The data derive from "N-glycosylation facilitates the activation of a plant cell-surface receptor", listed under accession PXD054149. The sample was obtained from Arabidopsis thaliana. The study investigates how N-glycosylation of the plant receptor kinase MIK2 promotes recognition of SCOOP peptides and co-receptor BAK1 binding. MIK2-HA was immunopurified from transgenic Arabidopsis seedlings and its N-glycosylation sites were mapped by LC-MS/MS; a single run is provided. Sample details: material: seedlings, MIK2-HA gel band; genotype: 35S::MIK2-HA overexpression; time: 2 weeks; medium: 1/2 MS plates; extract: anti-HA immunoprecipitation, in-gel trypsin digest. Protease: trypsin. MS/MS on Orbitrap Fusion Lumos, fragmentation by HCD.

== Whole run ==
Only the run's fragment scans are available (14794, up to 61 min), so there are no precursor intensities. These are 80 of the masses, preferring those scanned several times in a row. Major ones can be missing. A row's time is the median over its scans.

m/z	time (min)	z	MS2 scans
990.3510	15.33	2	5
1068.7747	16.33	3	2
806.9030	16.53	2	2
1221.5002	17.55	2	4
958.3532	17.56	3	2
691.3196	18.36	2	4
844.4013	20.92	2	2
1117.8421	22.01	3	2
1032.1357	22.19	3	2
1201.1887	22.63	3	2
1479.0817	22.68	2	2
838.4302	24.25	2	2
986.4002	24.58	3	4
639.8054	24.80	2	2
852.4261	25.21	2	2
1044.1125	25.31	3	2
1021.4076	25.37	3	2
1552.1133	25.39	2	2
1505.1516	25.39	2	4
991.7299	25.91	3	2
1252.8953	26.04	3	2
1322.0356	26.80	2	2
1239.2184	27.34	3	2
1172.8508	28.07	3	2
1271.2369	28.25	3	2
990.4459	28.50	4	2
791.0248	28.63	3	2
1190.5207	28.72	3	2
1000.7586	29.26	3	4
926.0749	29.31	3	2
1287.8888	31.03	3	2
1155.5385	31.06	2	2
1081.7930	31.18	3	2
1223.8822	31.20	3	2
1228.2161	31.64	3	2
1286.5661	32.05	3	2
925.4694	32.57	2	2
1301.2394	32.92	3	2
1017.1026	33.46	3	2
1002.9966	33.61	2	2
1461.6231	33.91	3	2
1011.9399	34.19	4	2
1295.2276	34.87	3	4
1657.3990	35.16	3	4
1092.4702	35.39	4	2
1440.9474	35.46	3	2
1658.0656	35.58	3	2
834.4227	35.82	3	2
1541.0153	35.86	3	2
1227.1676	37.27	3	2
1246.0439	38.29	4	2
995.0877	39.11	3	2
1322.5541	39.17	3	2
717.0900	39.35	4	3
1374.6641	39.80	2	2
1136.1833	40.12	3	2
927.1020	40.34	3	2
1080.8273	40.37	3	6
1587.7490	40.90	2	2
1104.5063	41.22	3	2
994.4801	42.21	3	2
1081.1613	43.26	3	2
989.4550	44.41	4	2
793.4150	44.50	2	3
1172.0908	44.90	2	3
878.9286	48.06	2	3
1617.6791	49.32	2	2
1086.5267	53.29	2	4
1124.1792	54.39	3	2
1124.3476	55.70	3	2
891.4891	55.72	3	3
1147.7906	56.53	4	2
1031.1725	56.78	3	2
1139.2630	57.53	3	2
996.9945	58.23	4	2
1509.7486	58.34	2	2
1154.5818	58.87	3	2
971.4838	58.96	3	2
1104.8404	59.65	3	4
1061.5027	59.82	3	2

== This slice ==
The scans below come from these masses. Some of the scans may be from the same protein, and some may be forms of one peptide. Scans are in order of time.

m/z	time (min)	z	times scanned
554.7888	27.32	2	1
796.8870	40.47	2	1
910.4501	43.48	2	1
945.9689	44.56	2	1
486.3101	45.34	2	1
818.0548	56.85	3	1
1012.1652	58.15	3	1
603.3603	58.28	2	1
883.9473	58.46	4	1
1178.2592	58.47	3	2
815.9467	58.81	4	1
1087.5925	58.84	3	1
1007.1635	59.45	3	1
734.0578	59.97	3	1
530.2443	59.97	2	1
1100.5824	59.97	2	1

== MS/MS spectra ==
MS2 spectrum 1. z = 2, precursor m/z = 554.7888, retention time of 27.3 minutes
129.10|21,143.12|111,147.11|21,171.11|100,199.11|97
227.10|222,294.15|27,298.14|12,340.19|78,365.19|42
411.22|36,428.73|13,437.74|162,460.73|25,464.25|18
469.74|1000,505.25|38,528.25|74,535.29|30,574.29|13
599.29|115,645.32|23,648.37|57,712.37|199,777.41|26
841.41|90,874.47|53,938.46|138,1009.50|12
Explained peaks:
147.11	y1 +K
294.15	y2 +M[Oxidation]
365.19	y3 +A
528.25	y4 +Y
599.29	y5 +A
712.37	y6 +L
841.41	y7 +E
938.46	y8 +P
469.74	y8²⁺
1009.50	y9 +A
505.25	y9²⁺
171.11	b2 +VA
129.10	y1-H2O
464.25	y4-CH4SO
535.29	y5-CH4SO
648.37	y6-CH4SO
777.41	y7-CH4SO
874.47	y8-CH4SO
437.74	y8-CH4SO²⁺
460.73	y8-H2O²⁺
143.12	a2
199.11	internal PE-CO
227.10	internal PE
298.14	internal APE
340.19	internal PEL
411.22	internal APEL
574.29	internal PELAY
645.32	internal PELAYA
Sequence: VAPELAYAM[Oxidation]K
Probability: 99%
From: MDIS1-interacting receptor like kinase 2 (MIK2, Q8VZG8)

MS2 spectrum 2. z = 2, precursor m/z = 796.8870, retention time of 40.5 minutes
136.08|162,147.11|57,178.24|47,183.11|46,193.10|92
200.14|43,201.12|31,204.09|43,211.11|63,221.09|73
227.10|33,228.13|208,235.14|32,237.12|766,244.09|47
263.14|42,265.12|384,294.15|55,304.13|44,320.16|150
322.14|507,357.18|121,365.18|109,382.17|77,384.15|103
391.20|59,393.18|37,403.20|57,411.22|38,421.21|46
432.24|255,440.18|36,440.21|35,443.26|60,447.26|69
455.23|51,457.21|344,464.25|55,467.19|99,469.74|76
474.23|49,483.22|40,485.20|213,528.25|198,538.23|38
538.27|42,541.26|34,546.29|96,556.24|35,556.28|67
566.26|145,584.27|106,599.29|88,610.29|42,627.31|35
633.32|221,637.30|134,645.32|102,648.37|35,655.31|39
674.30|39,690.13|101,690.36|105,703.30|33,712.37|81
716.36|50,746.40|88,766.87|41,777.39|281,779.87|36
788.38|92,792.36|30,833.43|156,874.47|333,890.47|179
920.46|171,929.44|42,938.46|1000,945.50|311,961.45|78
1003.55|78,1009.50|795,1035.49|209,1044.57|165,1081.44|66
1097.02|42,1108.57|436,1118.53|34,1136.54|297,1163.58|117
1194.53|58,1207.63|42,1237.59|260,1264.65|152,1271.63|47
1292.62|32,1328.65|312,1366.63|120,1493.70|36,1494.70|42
Compared with scan 1, the neutral mass is about 484.20 Da heavier. The peaks in common include that scan's y2, y3, y4, y5, y6, y8, y8²⁺ and y9. Moved by the same mass: scan 1's b2 to 655.31 (b6 here).
Explained peaks:
147.11	y1 +K
294.15	y2 +M[Oxidation]
365.18	y3 +A
528.25	y4 +Y
599.29	y5 +A
712.37	y6 +L
421.21	y7²⁺ +E
938.46	y8 +P
469.74	y8²⁺
1009.50	y9 +A
1108.57	y10 +V
1271.63	y11 +Y
1328.65	y12 +G
265.12	b2 +TY
322.14	b3 +G
485.20	b4 +Y
584.27	b5 +V
655.31	b6 +A
464.25	y4-CH4SO
648.37	y6-CH4SO
874.47	y8-CH4SO
945.50	y9-CH4SO
1044.57	y10-CH4SO
1207.63	y11-CH4SO
627.31	y11-H2O²⁺
1264.65	y12-CH4SO
304.13	b3-H2O
467.19	b4-H2O
566.26	b5-H2O
637.30	b6-H2O
237.12	a2
457.21	a4
556.28	a5
193.10	internal YG-CO
221.09	internal YG
227.10	internal PE
235.14	internal YV-CO
263.14	internal YV
320.16	internal GYV
384.15	internal YGY
391.20	internal GYVA
411.22	internal APEL
483.22	internal YGYV
645.32	internal PELAYA
136.08	immonium Y
Sequence: TYGYVAPELAYAM[Oxidation]K
Probability: 99%
From: MDIS1-interacting receptor like kinase 2 (MIK2, Q8VZG8)

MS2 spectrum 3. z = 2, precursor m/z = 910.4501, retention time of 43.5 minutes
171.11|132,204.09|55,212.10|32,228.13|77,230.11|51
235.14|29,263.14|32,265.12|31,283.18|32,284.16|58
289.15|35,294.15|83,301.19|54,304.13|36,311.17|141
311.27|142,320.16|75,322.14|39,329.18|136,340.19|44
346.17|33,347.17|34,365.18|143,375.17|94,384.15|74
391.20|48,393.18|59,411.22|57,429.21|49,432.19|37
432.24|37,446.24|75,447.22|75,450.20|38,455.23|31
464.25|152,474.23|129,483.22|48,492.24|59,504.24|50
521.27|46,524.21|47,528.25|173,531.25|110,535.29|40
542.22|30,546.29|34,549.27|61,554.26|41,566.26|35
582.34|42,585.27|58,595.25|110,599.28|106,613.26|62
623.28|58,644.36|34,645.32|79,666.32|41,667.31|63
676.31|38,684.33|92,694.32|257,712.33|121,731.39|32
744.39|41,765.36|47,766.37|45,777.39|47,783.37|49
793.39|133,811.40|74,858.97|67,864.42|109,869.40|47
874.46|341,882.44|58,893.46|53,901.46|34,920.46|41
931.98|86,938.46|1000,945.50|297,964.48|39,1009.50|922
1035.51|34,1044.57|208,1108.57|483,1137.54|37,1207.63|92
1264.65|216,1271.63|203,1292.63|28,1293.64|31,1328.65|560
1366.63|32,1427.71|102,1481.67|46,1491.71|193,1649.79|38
Against scan 2, this peptide measures about 227.13 Da heavier. Recurring here: scan 2's y3, y4, y5, y8, y9, y10, y11 and y12. Shifted by that mass: that scan's b2 to 492.24 (b5 here), b3 to 549.27 (b6 here), b4 to 712.33 (b7 here), b5 to 811.40 (b8 here), b6 to 882.44 (b9 here).
Explained peaks:
294.15	y2 +M[Oxidation]K
365.18	y3 +A
528.25	y4 +Y
599.28	y5 +A
938.46	y8 +PEL
1009.50	y9 +A
1108.57	y10 +V
1271.63	y11 +Y
1328.65	y12 +G
1491.71	y13 +Y
1649.79	y15 +GT
171.11	b2 +VA
228.13	b3 +G
329.18	b4 +T
492.24	b5 +Y
549.27	b6 +G
712.33	b7 +Y
811.40	b8 +V
882.44	b9 +A
347.17	y3-H2O
535.29	y5-CH4SO
874.46	y8-CH4SO
945.50	y9-CH4SO
1044.57	y10-CH4SO
1207.63	y11-CH4SO
1264.65	y12-CH4SO
1427.71	y13-CH4SO
311.17	b4-H2O
474.23	b5-H2O
531.25	b6-H2O
694.32	b7-H2O
793.39	b8-H2O
864.42	b9-H2O
301.19	a4
464.25	a5
521.27	a6
684.33	a7
212.10	internal AGT-H2O
230.11	internal AGT
235.14	internal YV-CO
263.14	internal YV
265.12	internal TY
304.13	internal GTY-H2O
320.16	internal GYV
322.14	internal GTY
340.19	internal PEL
384.15	internal YGY
391.20	internal GYVA
393.18	internal AGTY
411.22	internal APEL
483.22	internal YGYV
645.32	internal PELAYA
Sequence: VAGTYGYVAPELAYAM[Oxidation]K
Probability: 99%
From: MDIS1-interacting receptor like kinase 2 (MIK2, Q8VZG8)

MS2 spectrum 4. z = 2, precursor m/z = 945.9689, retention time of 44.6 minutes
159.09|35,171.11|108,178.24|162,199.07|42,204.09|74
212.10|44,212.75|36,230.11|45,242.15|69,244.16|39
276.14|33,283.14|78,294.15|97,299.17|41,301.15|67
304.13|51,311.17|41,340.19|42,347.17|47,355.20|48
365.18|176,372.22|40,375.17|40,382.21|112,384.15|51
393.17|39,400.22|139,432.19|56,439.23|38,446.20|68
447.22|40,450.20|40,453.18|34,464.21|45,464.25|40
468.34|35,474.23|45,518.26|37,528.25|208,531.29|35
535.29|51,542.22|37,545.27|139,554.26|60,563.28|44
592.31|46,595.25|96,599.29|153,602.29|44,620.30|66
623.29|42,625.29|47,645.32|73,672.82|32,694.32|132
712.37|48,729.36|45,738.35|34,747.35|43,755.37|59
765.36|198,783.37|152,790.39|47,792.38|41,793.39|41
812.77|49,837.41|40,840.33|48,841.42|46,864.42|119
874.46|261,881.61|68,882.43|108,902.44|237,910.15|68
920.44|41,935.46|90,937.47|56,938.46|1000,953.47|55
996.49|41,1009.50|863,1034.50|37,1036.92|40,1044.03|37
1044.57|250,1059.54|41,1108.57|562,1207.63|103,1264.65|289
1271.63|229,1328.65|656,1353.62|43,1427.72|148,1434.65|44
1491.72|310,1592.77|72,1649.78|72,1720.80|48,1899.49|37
Compared with scan 3, this peptide measures about 71.04 Da heavier. The peaks in common include that scan's y5, y8, y9, y10, y11, y12, y13 and y15. Moved by the same mass: scan 3's b2 to 242.15 (b3 here), b3 to 299.17 (b4 here), b4 to 400.22 (b5 here), b5 to 563.28 (b6 here), b6 to 620.30 (b7 here).
Explained peaks:
294.15	y2 +M[Oxidation]K
365.18	y3 +A
528.25	y4 +Y
599.29	y5 +A
712.37	y6 +L
841.42	y7 +E
938.46	y8 +P
1009.50	y9 +A
1108.57	y10 +V
1271.63	y11 +Y
1328.65	y12 +G
1491.72	y13 +Y
1592.77	y14 +T
1649.78	y15 +G
171.11	b2 +AV
242.15	b3 +A
299.17	b4 +G
400.22	b5 +T
563.28	b6 +Y
620.30	b7 +G
783.37	b8 +Y
882.43	b9 +V
953.47	b10 +A
276.14	y2-H2O
464.25	y4-CH4SO
874.46	y8-CH4SO
1044.57	y10-CH4SO
1207.63	y11-CH4SO
1264.65	y12-CH4SO
1427.72	y13-CH4SO
382.21	b5-H2O
545.27	b6-H2O
602.29	b7-H2O
765.36	b8-H2O
864.42	b9-H2O
935.46	b10-H2O
372.22	a5
535.29	a6
592.31	a7
755.37	a8
212.10	internal AGT-H2O
230.11	internal AGT
340.19	internal PEL
384.15	internal YGY
393.17	internal AGTY
453.18	internal AYAM[Oxidation]
645.32	internal PELAYA
Sequence: AVAGTYGYVAPELAYAM[Oxidation]K
Probability: 99%
From: MDIS1-interacting receptor like kinase 2 (MIK2, Q8VZG8)

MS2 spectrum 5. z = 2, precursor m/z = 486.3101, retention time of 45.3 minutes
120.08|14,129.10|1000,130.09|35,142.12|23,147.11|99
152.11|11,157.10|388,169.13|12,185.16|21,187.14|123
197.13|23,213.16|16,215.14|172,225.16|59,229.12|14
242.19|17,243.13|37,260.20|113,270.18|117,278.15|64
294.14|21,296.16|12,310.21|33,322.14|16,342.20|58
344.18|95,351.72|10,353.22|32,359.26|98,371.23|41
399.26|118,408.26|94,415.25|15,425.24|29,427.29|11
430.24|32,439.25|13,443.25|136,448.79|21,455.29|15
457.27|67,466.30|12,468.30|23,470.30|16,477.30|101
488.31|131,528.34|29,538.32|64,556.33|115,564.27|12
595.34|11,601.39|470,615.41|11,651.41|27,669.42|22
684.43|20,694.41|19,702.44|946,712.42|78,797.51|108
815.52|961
Explained peaks:
147.11	y1 +K
260.20	y2 +I
359.26	y3 +V
488.31	y4 +E
601.39	y5 +L
702.44	y6 +T
351.72	y6²⁺
815.52	y7 +L
408.26	y7²⁺
157.10	b2 +GV
270.18	b3 +L
371.23	b4 +T
712.42	b7 +LEV
130.09	y1-NH3
470.30	y4-H2O
684.43	y6-H2O
797.51	y7-H2O
399.26	y7-H2O²⁺
448.79	y8-H2O²⁺
353.22	b4-H2O
466.30	b5-H2O
595.34	b6-H2O
694.41	b7-H2O
129.10	a2
242.19	a3
477.30	prec-H2O²⁺
185.16	internal VL-CO
187.14	internal LT-CO
197.13	internal LT-H2O
213.16	internal VL
215.14	internal LT
229.12	internal EV
243.13	internal LE
342.20	internal LEV
344.18	internal TLE
427.29	internal VLTL
443.25	internal TLEV
455.29	internal LEVI
457.27	internal LTLE
Sequence: GVLTLEVIK
Probability: 99%
From: MDIS1-interacting receptor like kinase 2 (MIK2, Q8VZG8)

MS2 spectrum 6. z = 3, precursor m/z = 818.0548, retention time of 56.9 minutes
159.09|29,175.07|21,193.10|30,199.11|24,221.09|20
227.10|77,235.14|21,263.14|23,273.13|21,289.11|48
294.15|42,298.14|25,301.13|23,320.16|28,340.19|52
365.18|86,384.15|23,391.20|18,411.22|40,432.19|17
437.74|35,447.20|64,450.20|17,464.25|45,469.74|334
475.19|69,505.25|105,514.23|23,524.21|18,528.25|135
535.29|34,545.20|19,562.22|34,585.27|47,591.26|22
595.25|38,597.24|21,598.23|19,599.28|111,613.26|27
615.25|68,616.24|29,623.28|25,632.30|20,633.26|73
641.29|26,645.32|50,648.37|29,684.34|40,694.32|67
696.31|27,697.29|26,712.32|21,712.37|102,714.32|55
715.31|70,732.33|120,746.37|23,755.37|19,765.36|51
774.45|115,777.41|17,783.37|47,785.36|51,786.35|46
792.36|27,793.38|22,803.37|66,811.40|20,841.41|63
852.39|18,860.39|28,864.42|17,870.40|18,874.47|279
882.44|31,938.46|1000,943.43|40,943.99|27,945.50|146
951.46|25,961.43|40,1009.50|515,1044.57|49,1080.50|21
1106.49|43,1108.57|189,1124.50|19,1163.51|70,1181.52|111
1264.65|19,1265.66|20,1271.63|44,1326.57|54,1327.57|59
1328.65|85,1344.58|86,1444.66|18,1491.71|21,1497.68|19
Relative to scan 4, the neutral mass is about 561.22 Da heavier. Recurring here: that scan's y6, y7, y8, y9, y10, y11, y12 and y13. Moved by the same mass: that scan's b2 to 732.33 (b7 here), b3 to 803.37 (b8 here), b4 to 860.39 (b9 here), b5 to 961.43 (b10 here), b6 to 1124.50 (b11 here).
Explained peaks:
294.15	y2 +M[Oxidation]K
365.18	y3 +A
528.25	y4 +Y
599.28	y5 +A
712.37	y6 +L
841.41	y7 +E
938.46	y8 +P
469.74	y8²⁺
1009.50	y9 +A
505.25	y9²⁺
1108.57	y10 +V
1271.63	y11 +Y
1328.65	y12 +G
1491.71	y13 +Y
746.37	y13²⁺
175.07	b2 +SS
289.11	b3 +N
475.19	b4 +W
562.22	b5 +S
633.26	b6 +A
732.33	b7 +V
803.37	b8 +A
860.39	b9 +G
961.43	b10 +T
1124.50	b11 +Y
1181.52	b12 +G
1344.58	b13 +Y
464.25	y4-CH4SO
535.29	y5-CH4SO
648.37	y6-CH4SO
874.47	y8-CH4SO
437.74	y8-CH4SO²⁺
945.50	y9-CH4SO
1044.57	y10-CH4SO
1264.65	y12-CH4SO
545.20	b5-NH3
615.25	b6-H2O
714.32	b7-H2O
715.31	b7-NH3
785.36	b8-H2O
786.35	b8-NH3
943.43	b10-H2O
1106.49	b11-H2O
1163.51	b12-H2O
1326.57	b13-H2O
1327.57	b13-NH3
1497.68	b15-NH3
447.20	a4
193.10	internal YG-CO
199.11	internal PE-CO
221.09	internal YG
227.10	internal PE
235.14	internal YV-CO
263.14	internal YV
273.13	internal NW-CO
298.14	internal APE
301.13	internal NW
320.16	internal GYV
340.19	internal PEL
384.15	internal YGY
391.20	internal GYVA
411.22	internal APEL
645.32	internal PELAYA
159.09	immonium W
1265.66	y12-CH4SO isotope
Sequence: SSNWSAVAGTYGYVAPELAYAM[Oxidation]K
Probability: 99%
From: MDIS1-interacting receptor like kinase 2 (MIK2, Q8VZG8)

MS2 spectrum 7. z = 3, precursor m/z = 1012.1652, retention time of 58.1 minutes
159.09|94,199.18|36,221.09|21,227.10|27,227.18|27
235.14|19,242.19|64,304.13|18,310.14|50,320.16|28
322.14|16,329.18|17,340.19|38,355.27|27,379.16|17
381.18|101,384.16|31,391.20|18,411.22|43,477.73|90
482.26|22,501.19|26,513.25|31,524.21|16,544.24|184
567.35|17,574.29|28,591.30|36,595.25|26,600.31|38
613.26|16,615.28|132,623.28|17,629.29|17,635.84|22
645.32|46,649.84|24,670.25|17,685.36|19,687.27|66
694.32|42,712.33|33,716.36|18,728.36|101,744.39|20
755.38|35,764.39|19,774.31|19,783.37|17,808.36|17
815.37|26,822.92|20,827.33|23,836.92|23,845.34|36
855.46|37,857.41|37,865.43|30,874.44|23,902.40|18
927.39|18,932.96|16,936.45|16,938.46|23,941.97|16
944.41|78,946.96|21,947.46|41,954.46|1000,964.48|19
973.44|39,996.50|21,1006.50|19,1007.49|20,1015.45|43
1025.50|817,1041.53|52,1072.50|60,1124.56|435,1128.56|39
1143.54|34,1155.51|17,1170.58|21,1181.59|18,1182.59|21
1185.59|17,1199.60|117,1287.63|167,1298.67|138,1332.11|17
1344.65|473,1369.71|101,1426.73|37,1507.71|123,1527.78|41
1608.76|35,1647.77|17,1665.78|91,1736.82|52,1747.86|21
Explained peaks:
310.14	y2 +M[Dioxidation]K
381.18	y3 +A
544.24	y4 +Y
615.28	y5 +A
728.36	y6 +L
857.41	y7 +E
954.46	y8 +P
477.73	y8²⁺
1025.50	y9 +A
513.25	y9²⁺
1124.56	y10 +V
1287.63	y11 +Y
1344.65	y12 +G
1507.71	y13 +Y
1608.76	y14 +T
1665.78	y15 +G
1736.82	y16 +A
227.18	b2 +LL
355.27	b3 +K
567.35	b5 +PD
855.46	b8 +SSN
1041.53	b9 +W
1128.56	b10 +S
1199.60	b11 +A
600.31	b11²⁺
1298.67	b12 +V
649.84	b12²⁺
1369.71	b13 +A
685.36	b13²⁺
1426.73	b14 +G
1527.78	b15 +T
764.39	b15²⁺
1747.86	b17 +YG
874.44	b17²⁺
936.45	y8-H2O
1007.49	y9-H2O
1647.77	y15-H2O
1332.11	y25-NH3²⁺
1181.59	b11-H2O
591.30	b11-H2O²⁺
755.38	b15-H2O²⁺
836.92	b16-H2O²⁺
865.43	b17-H2O²⁺
946.96	b18-H2O²⁺
947.46	b18-NH3²⁺
996.50	b19-H2O²⁺
199.18	a2
1006.50	prec-NH3³⁺
221.09	internal YG
227.10	internal PE
242.19	internal LK
304.13	internal GTY-H2O
320.16	internal GYV
322.14	internal GTY
329.18	internal SAVA
340.19	internal PEL
379.16	internal GTYG
384.16	internal YGY
391.20	internal GYVA
411.22	internal APEL
501.19	internal PDSSN
574.29	internal PELAY
645.32	internal PELAYA
687.27	internal PDSSNW
159.09	immonium W
1182.59	b11-H2O isotope
Sequence: LLKPDSSNWSAVAGTYGYVAPELAYAM[Dioxidation]K
Probability: 90%
From: MDIS1-interacting receptor like kinase 2 (MIK2, Q8VZG8)

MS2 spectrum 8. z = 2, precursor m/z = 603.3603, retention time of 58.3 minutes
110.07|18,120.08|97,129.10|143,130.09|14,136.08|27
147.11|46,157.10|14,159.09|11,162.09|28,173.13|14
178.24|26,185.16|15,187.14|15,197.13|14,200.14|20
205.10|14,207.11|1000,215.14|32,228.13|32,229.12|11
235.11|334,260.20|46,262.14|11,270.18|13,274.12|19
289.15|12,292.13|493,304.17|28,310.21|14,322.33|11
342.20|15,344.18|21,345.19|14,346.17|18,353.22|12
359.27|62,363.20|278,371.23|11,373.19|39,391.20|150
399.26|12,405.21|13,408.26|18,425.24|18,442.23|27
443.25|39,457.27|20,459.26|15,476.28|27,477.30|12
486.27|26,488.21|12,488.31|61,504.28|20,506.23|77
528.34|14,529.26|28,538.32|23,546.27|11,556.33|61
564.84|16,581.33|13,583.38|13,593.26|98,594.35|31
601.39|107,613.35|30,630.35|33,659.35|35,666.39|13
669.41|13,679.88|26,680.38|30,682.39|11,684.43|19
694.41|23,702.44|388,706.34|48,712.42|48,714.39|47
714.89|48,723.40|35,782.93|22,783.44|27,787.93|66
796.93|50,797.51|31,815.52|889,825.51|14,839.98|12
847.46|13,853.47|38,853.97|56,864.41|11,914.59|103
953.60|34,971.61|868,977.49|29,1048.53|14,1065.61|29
Relative to scan 5, the neutral mass is about 234.10 Da heavier. Shared peaks include scan 5's y1, y2, y3, y4, y5, y6, y7 and y7²⁺. Shifted by that mass: scan 5's b2 to 391.20 (b4 here), b3 to 504.28 (b5 here).
Explained peaks:
147.11	y1 +K
260.20	y2 +I
359.27	y3 +V
488.31	y4 +E
601.39	y5 +L
702.44	y6 +T
815.52	y7 +L
408.26	y7²⁺
914.59	y8 +V
971.61	y9 +G
235.11	b2 +SF
292.13	b3 +G
391.20	b4 +V
504.28	b5 +L
847.46	b8 +TLE
129.10	y1-H2O
130.09	y1-NH3
583.38	y5-H2O
684.43	y6-H2O
797.51	y7-H2O
399.26	y7-H2O²⁺
953.60	y9-H2O
477.30	y9-H2O²⁺
274.12	b3-H2O
373.19	b4-H2O
486.27	b5-H2O
207.11	a2
363.20	a4
476.28	a5
594.35	prec-H2O²⁺
157.10	internal GV
187.14	internal LT-CO
197.13	internal LT-H2O
205.10	internal FG
215.14	internal LT
229.12	internal EV
270.18	internal GVL
304.17	internal FGV
342.20	internal LEV
344.18	internal TLE
371.23	internal GVLT
443.25	internal TLEV
457.27	internal LTLE
120.08	immonium F
Sequence: SFGVLTLEVIK
Probability: 99%
From: MDIS1-interacting receptor like kinase 2 (MIK2, Q8VZG8)

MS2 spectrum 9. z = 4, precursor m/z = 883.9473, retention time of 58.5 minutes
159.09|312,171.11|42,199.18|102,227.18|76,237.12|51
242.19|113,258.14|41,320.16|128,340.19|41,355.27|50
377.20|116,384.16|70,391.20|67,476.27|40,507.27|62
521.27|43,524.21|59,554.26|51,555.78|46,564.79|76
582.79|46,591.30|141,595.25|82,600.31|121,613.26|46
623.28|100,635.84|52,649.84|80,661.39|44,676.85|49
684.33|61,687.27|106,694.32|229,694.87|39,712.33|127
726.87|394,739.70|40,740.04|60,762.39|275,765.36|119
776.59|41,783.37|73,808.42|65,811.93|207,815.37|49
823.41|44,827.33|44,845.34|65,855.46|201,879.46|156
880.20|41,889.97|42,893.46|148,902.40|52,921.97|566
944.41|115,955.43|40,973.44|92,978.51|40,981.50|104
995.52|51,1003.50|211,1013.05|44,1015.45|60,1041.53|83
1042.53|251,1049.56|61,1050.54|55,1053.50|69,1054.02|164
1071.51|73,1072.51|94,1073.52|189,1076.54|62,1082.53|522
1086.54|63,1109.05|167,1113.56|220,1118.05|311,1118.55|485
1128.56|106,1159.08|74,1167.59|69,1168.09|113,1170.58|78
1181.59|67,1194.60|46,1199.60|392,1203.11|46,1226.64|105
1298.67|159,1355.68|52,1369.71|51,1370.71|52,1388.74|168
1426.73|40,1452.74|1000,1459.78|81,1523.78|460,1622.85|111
Compared with scan 7, this peptide measures about 498.29 Da heavier. The peaks in common include that scan's b9, b10, b11, b11²⁺, b12, b12²⁺, b13 and b14. Shifted by that mass: scan 7's y2 to 808.42 (y6 here), y3 to 879.46 (y7 here), y4 to 1042.53 (y8 here), y5 to 1113.56 (y9 here), y6 to 1226.64 (y10 here).
Explained peaks:
377.20	y3 +TEK
476.27	y4 +V
661.39	y5 +K[Carbamidomethyl]
808.42	y6 +M[Oxidation]
879.46	y7 +A
1042.53	y8 +Y
1113.56	y9 +A
1226.64	y10 +L
1355.68	y11 +E
1452.74	y12 +P
726.87	y12²⁺
1523.78	y13 +A
762.39	y13²⁺
1622.85	y14 +V
811.93	y14²⁺
893.46	y15²⁺ +Y
921.97	y16²⁺ +G
1003.50	y17²⁺ +Y
1054.02	y18²⁺ +T
1082.53	y19²⁺ +G
1118.05	y20²⁺ +A
1167.59	y21²⁺ +V
1203.11	y22²⁺ +A
227.18	b2 +LL
355.27	b3 +K
855.46	b8
1041.53	b9 +W
521.27	b9²⁺
1128.56	b10 +S
564.79	b10²⁺
1199.60	b11 +A
600.31	b11²⁺
1298.67	b12 +V
649.84	b12²⁺
1369.71	b13 +A
1426.73	b14 +G
1086.54	b30³⁺
258.14	y2-H2O
1049.56	y9-CH4SO
1388.74	y12-CH4SO
694.87	y12-CH4SO²⁺
1459.78	y13-CH4SO
889.97	y16-CH4SO²⁺
1073.52	y19-H2O²⁺
1109.05	y20-H2O²⁺
1159.08	y21-NH3²⁺
1194.60	y22-NH3²⁺
555.78	b10-H2O²⁺
1181.59	b11-H2O
591.30	b11-H2O²⁺
676.85	b13-NH3²⁺
199.18	a2
171.11	internal AV
242.19	internal LK
320.16	internal GYV
340.19	internal PEL
384.16	internal YGY
391.20	internal GYVA
687.27	internal PDSSNW
159.09	immonium W
1118.55	y20²⁺ isotope
1168.09	y21²⁺ isotope
1370.71	b13 isotope
Sequence: LLKPDSSNWSAVAGTYGYVAPELAYAM[Oxidation]K[Carbamidomethyl]VTEK
Probability: 90%
From: MDIS1-interacting receptor like kinase 2 (MIK2, Q8VZG8)

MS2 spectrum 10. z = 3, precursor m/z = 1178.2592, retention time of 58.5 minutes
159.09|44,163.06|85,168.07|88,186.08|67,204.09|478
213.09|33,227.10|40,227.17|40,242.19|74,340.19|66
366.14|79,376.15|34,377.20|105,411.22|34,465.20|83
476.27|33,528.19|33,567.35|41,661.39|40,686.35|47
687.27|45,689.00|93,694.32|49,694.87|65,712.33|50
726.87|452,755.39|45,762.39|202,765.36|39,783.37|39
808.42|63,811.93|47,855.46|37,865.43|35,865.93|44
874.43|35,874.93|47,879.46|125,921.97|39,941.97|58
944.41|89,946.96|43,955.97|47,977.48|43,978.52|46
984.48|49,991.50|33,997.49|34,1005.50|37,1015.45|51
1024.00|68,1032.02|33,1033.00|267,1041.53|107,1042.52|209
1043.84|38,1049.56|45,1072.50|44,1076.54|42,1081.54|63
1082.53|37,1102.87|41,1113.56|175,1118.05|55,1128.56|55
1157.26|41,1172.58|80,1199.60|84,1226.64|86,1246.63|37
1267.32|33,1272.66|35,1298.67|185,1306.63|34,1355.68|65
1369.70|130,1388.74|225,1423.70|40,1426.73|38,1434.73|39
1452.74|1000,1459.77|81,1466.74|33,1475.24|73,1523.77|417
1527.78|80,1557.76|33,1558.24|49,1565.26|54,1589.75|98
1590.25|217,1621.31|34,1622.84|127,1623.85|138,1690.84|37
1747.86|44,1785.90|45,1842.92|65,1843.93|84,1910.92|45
The same neutral mass as scan 9, in a different charge state and at about the same time. The peaks in common include scan 9's y12²⁺, y13, y13²⁺, y14, y14²⁺, y16²⁺, y19²⁺ and y20²⁺.
Explained peaks:
377.20	y3 +TEK
476.27	y4 +V
661.39	y5 +K[Carbamidomethyl]
808.42	y6 +M[Oxidation]
879.46	y7 +A
1042.52	y8 +Y
1113.56	y9 +A
1226.64	y10 +L
1355.68	y11 +E
1452.74	y12 +P
726.87	y12²⁺
1523.77	y13 +A
762.39	y13²⁺
1622.84	y14 +V
811.93	y14²⁺
1785.90	y15 +Y
1842.92	y16 +G
921.97	y16²⁺
1082.53	y19²⁺ +GTY
1118.05	y20²⁺ +A
1589.75	y29²⁺
1102.87	y30³⁺ +K
227.17	b2 +LL
567.35	b5 +KPD
855.46	b8 +SSN
1041.53	b9 +W
1128.56	b10 +S
1199.60	b11 +A
1298.67	b12 +V
1369.70	b13 +A
1426.73	b14 +G
1527.78	b15 +T
1690.84	b16 +Y
1747.86	b17 +G
874.43	b17²⁺
1910.92	b18 +Y
955.97	b18²⁺
1005.50	b19²⁺ +V
978.52	y8-CH4SO
1049.56	y9-CH4SO
1388.74	y12-CH4SO
1434.73	y12-H2O
694.87	y12-CH4SO²⁺
1459.77	y13-CH4SO
1557.76	y29-CH4SO²⁺
755.39	b15-H2O²⁺
865.43	b17-H2O²⁺
946.96	b18-H2O²⁺
1032.02	b20-H2O²⁺
1172.58	prec-NH3³⁺
213.09	internal PD
227.10	internal PE
242.19	internal LK
340.19	internal PEL
411.22	internal APEL
687.27	internal PDSSNW
159.09	immonium W
865.93	b17-H2O²⁺ isotope
874.93	b17²⁺ isotope
1590.25	y29²⁺ isotope
1623.85	y14 isotope
1843.93	y16 isotope
Sequence: LLKPDSSNWSAVAGTYGYVAPELAYAM[Oxidation]K[Carbamidomethyl]VTEK
Probability: 90%
From: MDIS1-interacting receptor like kinase 2 (MIK2, Q8VZG8)

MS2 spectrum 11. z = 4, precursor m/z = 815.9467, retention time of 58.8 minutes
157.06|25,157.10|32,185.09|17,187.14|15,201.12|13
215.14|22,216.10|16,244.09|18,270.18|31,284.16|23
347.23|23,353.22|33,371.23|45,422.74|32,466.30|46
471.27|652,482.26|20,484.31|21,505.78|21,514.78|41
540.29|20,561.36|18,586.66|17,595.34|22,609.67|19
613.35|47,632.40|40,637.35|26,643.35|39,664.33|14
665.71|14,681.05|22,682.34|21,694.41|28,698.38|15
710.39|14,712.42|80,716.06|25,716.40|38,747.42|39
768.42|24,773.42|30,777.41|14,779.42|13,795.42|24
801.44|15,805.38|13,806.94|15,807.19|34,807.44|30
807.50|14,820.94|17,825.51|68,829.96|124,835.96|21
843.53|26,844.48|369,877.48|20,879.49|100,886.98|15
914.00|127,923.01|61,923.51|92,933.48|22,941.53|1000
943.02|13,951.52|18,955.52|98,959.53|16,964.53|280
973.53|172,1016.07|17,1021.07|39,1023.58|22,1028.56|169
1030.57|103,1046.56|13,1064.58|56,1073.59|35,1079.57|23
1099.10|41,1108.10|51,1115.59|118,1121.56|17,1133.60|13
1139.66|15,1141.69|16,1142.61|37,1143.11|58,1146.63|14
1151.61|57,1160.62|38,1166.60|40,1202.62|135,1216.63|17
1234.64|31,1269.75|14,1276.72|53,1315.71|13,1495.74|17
Against scan 5, the neutral mass is about 2289.15 Da heavier. The peaks in common include that scan's b2, b3, b4 and b7.
Explained peaks:
347.23	y3 +SLK
561.36	y5 +TL
632.40	y6 +A
747.42	y7 +D
844.48	y8 +P
422.74	y8²⁺
941.53	y9 +P
471.27	y9²⁺
1028.56	y10 +S
514.78	y10²⁺
1115.59	y11 +S
1202.62	y12 +S
1315.71	y13 +L
157.10	b2 +GV
270.18	b3 +L
371.23	b4 +T
484.31	b5 +L
613.35	b6 +E
712.42	b7 +V
825.51	b8 +I
1139.66	b11 +KGE
1276.72	b12 +H
773.42	b15²⁺ +PGD
829.96	b16²⁺ +L
879.49	b17²⁺ +V
586.66	b17³⁺
923.01	b18²⁺ +S
973.53	b19²⁺ +T
1073.59	b21²⁺ +LS
716.06	b21³⁺
1160.62	b23²⁺ +SS
923.51	y9-H2O
505.78	y10-H2O²⁺
353.22	b4-H2O
466.30	b5-H2O
595.34	b6-H2O
694.41	b7-H2O
807.50	b8-H2O
914.00	b18-H2O²⁺
964.53	b19-H2O²⁺
1021.07	b20-H2O²⁺
1064.58	b21-H2O²⁺
1108.10	b22-H2O²⁺
1151.61	b23-H2O²⁺
185.09	internal SP
187.14	internal LT-CO
201.12	internal LS
215.14	internal LT
482.26	internal PGDLV
716.40	b21³⁺ isotope
Sequence: GVLTLEVIKGEHPGDLVSTLSSSPPDATLSLK
Probability: 99%
From: MDIS1-interacting receptor like kinase 2 (MIK2, Q8VZG8)

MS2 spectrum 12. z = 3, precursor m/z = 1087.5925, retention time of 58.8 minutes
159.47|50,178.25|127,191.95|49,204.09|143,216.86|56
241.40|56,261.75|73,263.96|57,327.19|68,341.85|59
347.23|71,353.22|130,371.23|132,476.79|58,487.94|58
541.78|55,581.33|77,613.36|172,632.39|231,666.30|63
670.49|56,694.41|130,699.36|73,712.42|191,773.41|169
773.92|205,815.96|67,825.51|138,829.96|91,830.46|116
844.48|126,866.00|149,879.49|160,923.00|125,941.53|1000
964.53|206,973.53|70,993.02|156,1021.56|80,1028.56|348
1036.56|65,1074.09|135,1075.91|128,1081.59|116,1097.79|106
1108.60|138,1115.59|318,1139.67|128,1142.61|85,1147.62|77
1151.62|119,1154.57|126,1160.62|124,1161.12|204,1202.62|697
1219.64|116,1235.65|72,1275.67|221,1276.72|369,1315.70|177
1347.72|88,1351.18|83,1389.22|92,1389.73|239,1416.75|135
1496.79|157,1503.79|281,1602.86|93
The same neutral mass as scan 11, at another charge and at about the same time. The peaks in common include that scan's y3, y6, y8, y9, y10, y11, y12 and y13.
Explained peaks:
347.23	y3 +SLK
632.39	y6 +ATL
844.48	y8 +PD
941.53	y9 +P
1028.56	y10 +S
1115.59	y11 +S
1202.62	y12 +S
1315.70	y13 +L
1416.75	y14 +T
1503.79	y15 +S
1602.86	y16 +V
993.02	y20²⁺
1154.57	y23²⁺ +GEH
1389.22	y27²⁺
371.23	b4
613.36	b6 +LE
712.42	b7 +V
825.51	b8 +I
1139.67	b11 +KGE
1276.72	b12 +H
773.41	b15²⁺ +PGD
829.96	b16²⁺ +L
879.49	b17²⁺ +V
923.00	b18²⁺ +S
973.53	b19²⁺ +T
1160.62	b23²⁺
353.22	b4-H2O
694.41	b7-H2O
964.53	b19-H2O²⁺
1021.56	b20-NH3²⁺
1108.60	b22-NH3²⁺
1151.62	b23-H2O²⁺
1081.59	prec-H2O³⁺
773.92	b15²⁺ isotope
830.46	b16²⁺ isotope
1161.12	b23²⁺ isotope
1389.73	y27²⁺ isotope
Sequence: GVLTLEVIKGEHPGDLVSTLSSSPPDATLSLK
Probability: 99%
From: MDIS1-interacting receptor like kinase 2 (MIK2, Q8VZG8)

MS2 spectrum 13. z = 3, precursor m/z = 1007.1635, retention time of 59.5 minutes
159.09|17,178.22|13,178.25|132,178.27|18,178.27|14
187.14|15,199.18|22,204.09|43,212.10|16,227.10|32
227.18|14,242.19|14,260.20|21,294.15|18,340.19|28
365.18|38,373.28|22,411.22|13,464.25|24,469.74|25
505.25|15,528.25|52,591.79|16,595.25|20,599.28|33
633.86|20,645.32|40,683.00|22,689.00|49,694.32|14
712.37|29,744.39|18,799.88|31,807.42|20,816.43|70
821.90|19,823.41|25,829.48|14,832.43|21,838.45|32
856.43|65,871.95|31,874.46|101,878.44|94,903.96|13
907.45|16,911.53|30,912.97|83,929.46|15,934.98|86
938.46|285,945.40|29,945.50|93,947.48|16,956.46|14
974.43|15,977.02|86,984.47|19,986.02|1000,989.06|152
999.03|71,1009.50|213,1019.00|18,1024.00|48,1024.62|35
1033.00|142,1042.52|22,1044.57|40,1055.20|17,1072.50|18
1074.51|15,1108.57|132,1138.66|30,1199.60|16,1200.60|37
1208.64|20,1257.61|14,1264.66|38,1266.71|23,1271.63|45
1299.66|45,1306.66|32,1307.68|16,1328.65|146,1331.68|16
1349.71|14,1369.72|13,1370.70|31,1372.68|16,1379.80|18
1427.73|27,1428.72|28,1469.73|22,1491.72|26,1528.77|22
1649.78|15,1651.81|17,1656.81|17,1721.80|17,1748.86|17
Compared with scan 6, this peptide measures about 567.33 Da heavier. Shared peaks include scan 6's y8, y8²⁺, y9, y9²⁺, y10, y11, y12 and y13. Moved by the same mass: that scan's b4 to 1042.52 (b9 here), b6 to 1200.60 (b11 here), b7 to 1299.66 (b12 here), b8 to 1370.70 (b13 here), b9 to 1427.73 (b14 here).
Explained peaks:
294.15	y2 +M[Oxidation]K
365.18	y3 +A
528.25	y4 +Y
599.28	y5 +A
712.37	y6 +L
938.46	y8 +PE
469.74	y8²⁺
1009.50	y9 +A
505.25	y9²⁺
1108.57	y10 +V
1271.63	y11 +Y
1328.65	y12 +G
1491.72	y13 +Y
1649.78	y15 +GT
227.18	b2 +LL
1042.52	b9
1200.60	b11 +SA
1299.66	b12 +V
1370.70	b13 +A
1427.73	b14 +G
1528.77	b15 +T
1748.86	b17 +YG
956.46	b18²⁺ +Y
464.25	y4-CH4SO
874.46	y8-CH4SO
945.50	y9-CH4SO
1044.57	y10-CH4SO
1264.66	y12-CH4SO
591.79	b11-H2O²⁺
1033.00	b20-NH3²⁺
199.18	a2
340.19	internal PEL
411.22	internal APEL
645.32	internal PELAYA
159.09	immonium W
1428.72	b14 isotope
Sequence: LLKPDSSN[Deamidated]WSAVAGTYGYVAPELAYAM[Oxidation]K
Probability: 95%
From: MDIS1-interacting receptor like kinase 2 (MIK2, Q8VZG8)

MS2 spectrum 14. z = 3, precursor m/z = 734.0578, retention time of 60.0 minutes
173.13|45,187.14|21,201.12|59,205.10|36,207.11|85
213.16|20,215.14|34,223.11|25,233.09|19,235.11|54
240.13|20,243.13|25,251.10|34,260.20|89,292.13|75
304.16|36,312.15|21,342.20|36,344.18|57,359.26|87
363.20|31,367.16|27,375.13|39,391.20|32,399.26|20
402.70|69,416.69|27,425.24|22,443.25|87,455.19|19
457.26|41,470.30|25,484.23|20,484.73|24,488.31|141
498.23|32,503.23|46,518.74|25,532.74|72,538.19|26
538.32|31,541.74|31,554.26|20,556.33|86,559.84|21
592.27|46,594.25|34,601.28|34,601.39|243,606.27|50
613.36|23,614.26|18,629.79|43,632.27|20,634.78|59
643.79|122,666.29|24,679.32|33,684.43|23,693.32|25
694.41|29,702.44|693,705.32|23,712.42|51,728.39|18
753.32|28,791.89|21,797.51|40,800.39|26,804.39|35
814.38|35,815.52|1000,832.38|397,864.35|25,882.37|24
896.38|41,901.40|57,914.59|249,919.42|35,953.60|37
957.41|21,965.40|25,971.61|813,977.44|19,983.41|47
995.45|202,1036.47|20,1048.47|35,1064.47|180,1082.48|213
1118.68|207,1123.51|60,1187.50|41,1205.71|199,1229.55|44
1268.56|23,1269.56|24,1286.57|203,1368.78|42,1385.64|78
Compared with scan 8, the neutral mass is about 994.45 Da heavier. Recurring here: scan 8's y2, y3, y4, y5, y6, y7, y8 and y9. Moved by the same mass: that scan's b2 to 1229.55 (b10 here), b3 to 1286.57 (b11 here), b4 to 1385.64 (b12 here).
Explained peaks:
260.20	y2 +IK
359.26	y3 +V
488.31	y4 +E
601.39	y5 +L
702.44	y6 +T
815.52	y7 +L
914.59	y8 +V
971.61	y9 +G
1118.68	y10 +F
559.84	y10²⁺
1205.71	y11 +S
1368.78	y12 +Y
201.12	b2 +VT
367.16	b6²⁺
832.38	b7 +V
416.69	b7²⁺
995.45	b8 +Y
498.23	b8²⁺
1082.48	b9 +S
541.74	b9²⁺
1229.55	b10 +F
1286.57	b11 +G
643.79	b11²⁺
1385.64	b12 +V
693.32	b12²⁺
800.39	b14²⁺ +LT
470.30	y4-H2O
684.43	y6-H2O
797.51	y7-H2O
399.26	y7-H2O²⁺
953.60	y9-H2O
312.15	b3-H2O
814.38	b7-H2O
977.44	b8-H2O
1064.47	b9-H2O
532.74	b9-H2O²⁺
606.27	b10-H2O²⁺
1268.56	b11-H2O
634.78	b11-H2O²⁺
173.13	a2
804.39	a7
728.39	prec-NH3³⁺
187.14	internal LT-CO
205.10	internal FG
207.11	internal SF-CO
213.16	internal VL
215.14	internal LT
223.11	internal YS-CO
233.09	internal YS-H2O
235.11	internal SF
243.13	internal LE
251.10	internal YS
292.13	internal SFG
304.16	internal FGV
342.20	internal LEV
344.18	internal TLE
375.13	internal C[Carbamidomethyl]DV
391.20	internal SFGV
443.25	internal TLEV
455.19	internal YSFG
457.26	internal LTLE
503.23	internal KC[Carbamidomethyl]DV
538.19	internal C[Carbamidomethyl]DVY
1269.56	b11-H2O isotope
Sequence: VTEKC[Carbamidomethyl]DVYSFGVLTLEVIK
Probability: 99%
From: MDIS1-interacting receptor like kinase 2 (MIK2, Q8VZG8)

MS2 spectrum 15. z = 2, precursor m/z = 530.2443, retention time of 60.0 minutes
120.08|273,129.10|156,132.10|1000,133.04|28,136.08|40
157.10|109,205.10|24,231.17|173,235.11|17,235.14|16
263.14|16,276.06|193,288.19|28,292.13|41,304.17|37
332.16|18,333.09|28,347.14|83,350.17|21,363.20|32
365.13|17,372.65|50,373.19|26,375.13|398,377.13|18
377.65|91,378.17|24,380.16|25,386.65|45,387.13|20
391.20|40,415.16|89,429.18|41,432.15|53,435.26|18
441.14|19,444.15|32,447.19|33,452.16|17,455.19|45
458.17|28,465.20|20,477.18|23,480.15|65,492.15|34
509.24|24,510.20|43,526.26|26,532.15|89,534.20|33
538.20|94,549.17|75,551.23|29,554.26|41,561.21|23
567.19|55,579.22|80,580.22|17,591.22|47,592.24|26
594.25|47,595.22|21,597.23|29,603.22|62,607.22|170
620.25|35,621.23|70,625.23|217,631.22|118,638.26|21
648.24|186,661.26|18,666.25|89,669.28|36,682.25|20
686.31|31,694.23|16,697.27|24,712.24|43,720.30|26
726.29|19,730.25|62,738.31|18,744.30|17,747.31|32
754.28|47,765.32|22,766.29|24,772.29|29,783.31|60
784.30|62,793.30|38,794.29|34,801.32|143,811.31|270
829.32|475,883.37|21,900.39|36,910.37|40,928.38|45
Explained peaks:
132.10	y1 +L
231.17	y2 +V
288.19	y3 +G
435.26	y4 +F
276.06	b2 +C[Carbamidomethyl]D
375.13	b3 +V
538.20	b4 +Y
625.23	b5 +S
772.29	b6 +F
829.32	b7 +G
928.38	b8 +V
607.22	b5-H2O
754.28	b6-H2O
811.31	b7-H2O
910.37	b8-H2O
133.04	a1
347.14	a3
510.20	a4
597.23	a5
744.30	a6
801.32	a7
900.39	a8
129.10	internal GV-CO
157.10	internal GV
205.10	internal FG
235.11	internal SF
235.14	internal VY-CO
263.14	internal VY
292.13	internal SFG
304.17	internal FGV
332.16	internal VYS-H2O
350.17	internal VYS
378.17	internal DVY
391.20	internal SFGV
455.19	internal YSFG
465.20	internal DVYS
120.08	immonium F
136.08	immonium Y
Sequence: C[Carbamidomethyl]DVYSFGVL
Probability: 99%
From: MDIS1-interacting receptor like kinase 2 (MIK2, Q8VZG8) (or a close relative)

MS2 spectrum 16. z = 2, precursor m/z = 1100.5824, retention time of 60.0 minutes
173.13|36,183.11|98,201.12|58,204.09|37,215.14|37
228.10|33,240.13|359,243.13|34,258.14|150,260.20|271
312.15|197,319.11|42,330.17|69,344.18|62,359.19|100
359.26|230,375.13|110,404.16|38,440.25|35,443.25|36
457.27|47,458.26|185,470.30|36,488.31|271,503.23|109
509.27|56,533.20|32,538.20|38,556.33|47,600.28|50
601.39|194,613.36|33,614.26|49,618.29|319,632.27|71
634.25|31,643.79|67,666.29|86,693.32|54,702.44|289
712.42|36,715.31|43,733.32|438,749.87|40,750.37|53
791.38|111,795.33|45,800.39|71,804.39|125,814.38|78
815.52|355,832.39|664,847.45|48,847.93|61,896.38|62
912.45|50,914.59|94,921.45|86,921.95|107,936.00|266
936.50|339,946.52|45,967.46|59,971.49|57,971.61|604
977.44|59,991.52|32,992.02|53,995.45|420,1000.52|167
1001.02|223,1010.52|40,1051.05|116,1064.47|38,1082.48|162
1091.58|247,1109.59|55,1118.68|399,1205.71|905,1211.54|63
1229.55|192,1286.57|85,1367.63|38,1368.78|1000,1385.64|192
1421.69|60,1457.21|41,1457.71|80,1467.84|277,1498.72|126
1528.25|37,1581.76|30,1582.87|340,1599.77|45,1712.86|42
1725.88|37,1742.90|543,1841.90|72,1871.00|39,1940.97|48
The same neutral mass as scan 14, in a different charge state and at about the same time. Recurring here: scan 14's y5, y6, y7, y8, y9, y10, y11 and y12.
Explained peaks:
260.20	y2 +IK
359.26	y3 +V
488.31	y4 +E
601.39	y5 +L
702.44	y6 +T
815.52	y7 +L
914.59	y8 +V
971.61	y9 +G
1118.68	y10 +F
1205.71	y11 +S
1368.78	y12 +Y
1467.84	y13 +V
1582.87	y14 +D
1742.90	y15 +C[Carbamidomethyl]
1871.00	y16 +K
936.00	y16²⁺
1000.52	y17²⁺ +E
1051.05	y18²⁺ +T
201.12	b2 +VT
330.17	b3 +E
458.26	b4 +K
618.29	b5 +C[Carbamidomethyl]
733.32	b6 +D
832.39	b7 +V
995.45	b8 +Y
1082.48	b9 +S
1229.55	b10 +F
1286.57	b11 +G
643.79	b11²⁺
1385.64	b12 +V
693.32	b12²⁺
1498.72	b13 +L
749.87	b13²⁺
1599.77	b14 +T
800.39	b14²⁺
1712.86	b15 +L
1841.90	b16 +E
921.45	b16²⁺
1940.97	b17 +V
470.30	y4-H2O
1725.88	y15-NH3
991.52	y17-H2O²⁺
183.11	b2-H2O
312.15	b3-H2O
440.25	b4-H2O
600.28	b5-H2O
715.31	b6-H2O
814.38	b7-H2O
977.44	b8-H2O
1064.47	b9-H2O
1211.54	b10-H2O
1367.63	b12-H2O
1581.76	b14-H2O
791.38	b14-H2O²⁺
847.93	b15-H2O²⁺
912.45	b16-H2O²⁺
173.13	a2
804.39	a7
967.46	a8
1091.58	prec-H2O²⁺
215.14	internal LT
240.13	internal EK-H2O
243.13	internal LE
258.14	internal EK
344.18	internal TLE
359.19	internal TEK
375.13	internal C[Carbamidomethyl]DV
404.16	internal KC[Carbamidomethyl]D
443.25	internal TLEV
457.27	internal LTLE
503.23	internal KC[Carbamidomethyl]DV
533.20	internal EKC[Carbamidomethyl]D
538.20	internal C[Carbamidomethyl]DVY
750.37	b13²⁺ isotope
921.95	b16²⁺ isotope
936.50	y16²⁺ isotope
992.02	y17-H2O²⁺ isotope
1001.02	y17²⁺ isotope
Sequence: VTEKC[Carbamidomethyl]DVYSFGVLTLEVIK
Probability: 99%
From: MDIS1-interacting receptor like kinase 2 (MIK2, Q8VZG8)

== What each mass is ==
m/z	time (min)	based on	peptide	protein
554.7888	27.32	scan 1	VAPELAYAM[Oxidation]K	MIK2
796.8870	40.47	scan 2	TYGYVAPELAYAM[Oxidation]K	MIK2
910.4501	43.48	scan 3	VAGTYGYVAPELAYAM[Oxidation]K	MIK2
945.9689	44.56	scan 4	AVAGTYGYVAPELAYAM[Oxidation]K	MIK2
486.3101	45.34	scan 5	GVLTLEVIK	MIK2
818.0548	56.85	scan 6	SSNWSAVAGTYGYVAPELAYAM[Oxidation]K	MIK2
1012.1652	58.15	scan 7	LLKPDSSNWSAVAGTYGYVAPELAYAM[Dioxidation]K	MIK2
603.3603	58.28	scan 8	SFGVLTLEVIK	MIK2
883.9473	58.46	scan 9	LLKPDSSNWSAVAGTYGYVAPELAYAM[Oxidation]K[Carbamidomethyl]VTEK	MIK2
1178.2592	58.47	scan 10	LLKPDSSNWSAVAGTYGYVAPELAYAM[Oxidation]K[Carbamidomethyl]VTEK	MIK2
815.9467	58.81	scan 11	GVLTLEVIKGEHPGDLVSTLSSSPPDATLSLK	MIK2
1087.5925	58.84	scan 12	GVLTLEVIKGEHPGDLVSTLSSSPPDATLSLK	MIK2
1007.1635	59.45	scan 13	LLKPDSSN[Deamidated]WSAVAGTYGYVAPELAYAM[Oxidation]K	MIK2
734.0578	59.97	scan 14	VTEKC[Carbamidomethyl]DVYSFGVLTLEVIK	MIK2
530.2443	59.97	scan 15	C[Carbamidomethyl]DVYSFGVL	MIK2 (or a close relative)
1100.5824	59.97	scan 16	VTEKC[Carbamidomethyl]DVYSFGVLTLEVIK	MIK2

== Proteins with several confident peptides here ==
- Scans 1, 2, 3, 4, 5, 6, 7, 8, 9, 10, 11, 12, 13, 14, 15 and 16: 12 peptides of MDIS1-interacting receptor like kinase 2 (MIK2, Q8VZG8). These scans cover residues 929-998 of its 1045 residues. 1 of the peptides could also come from a close relative.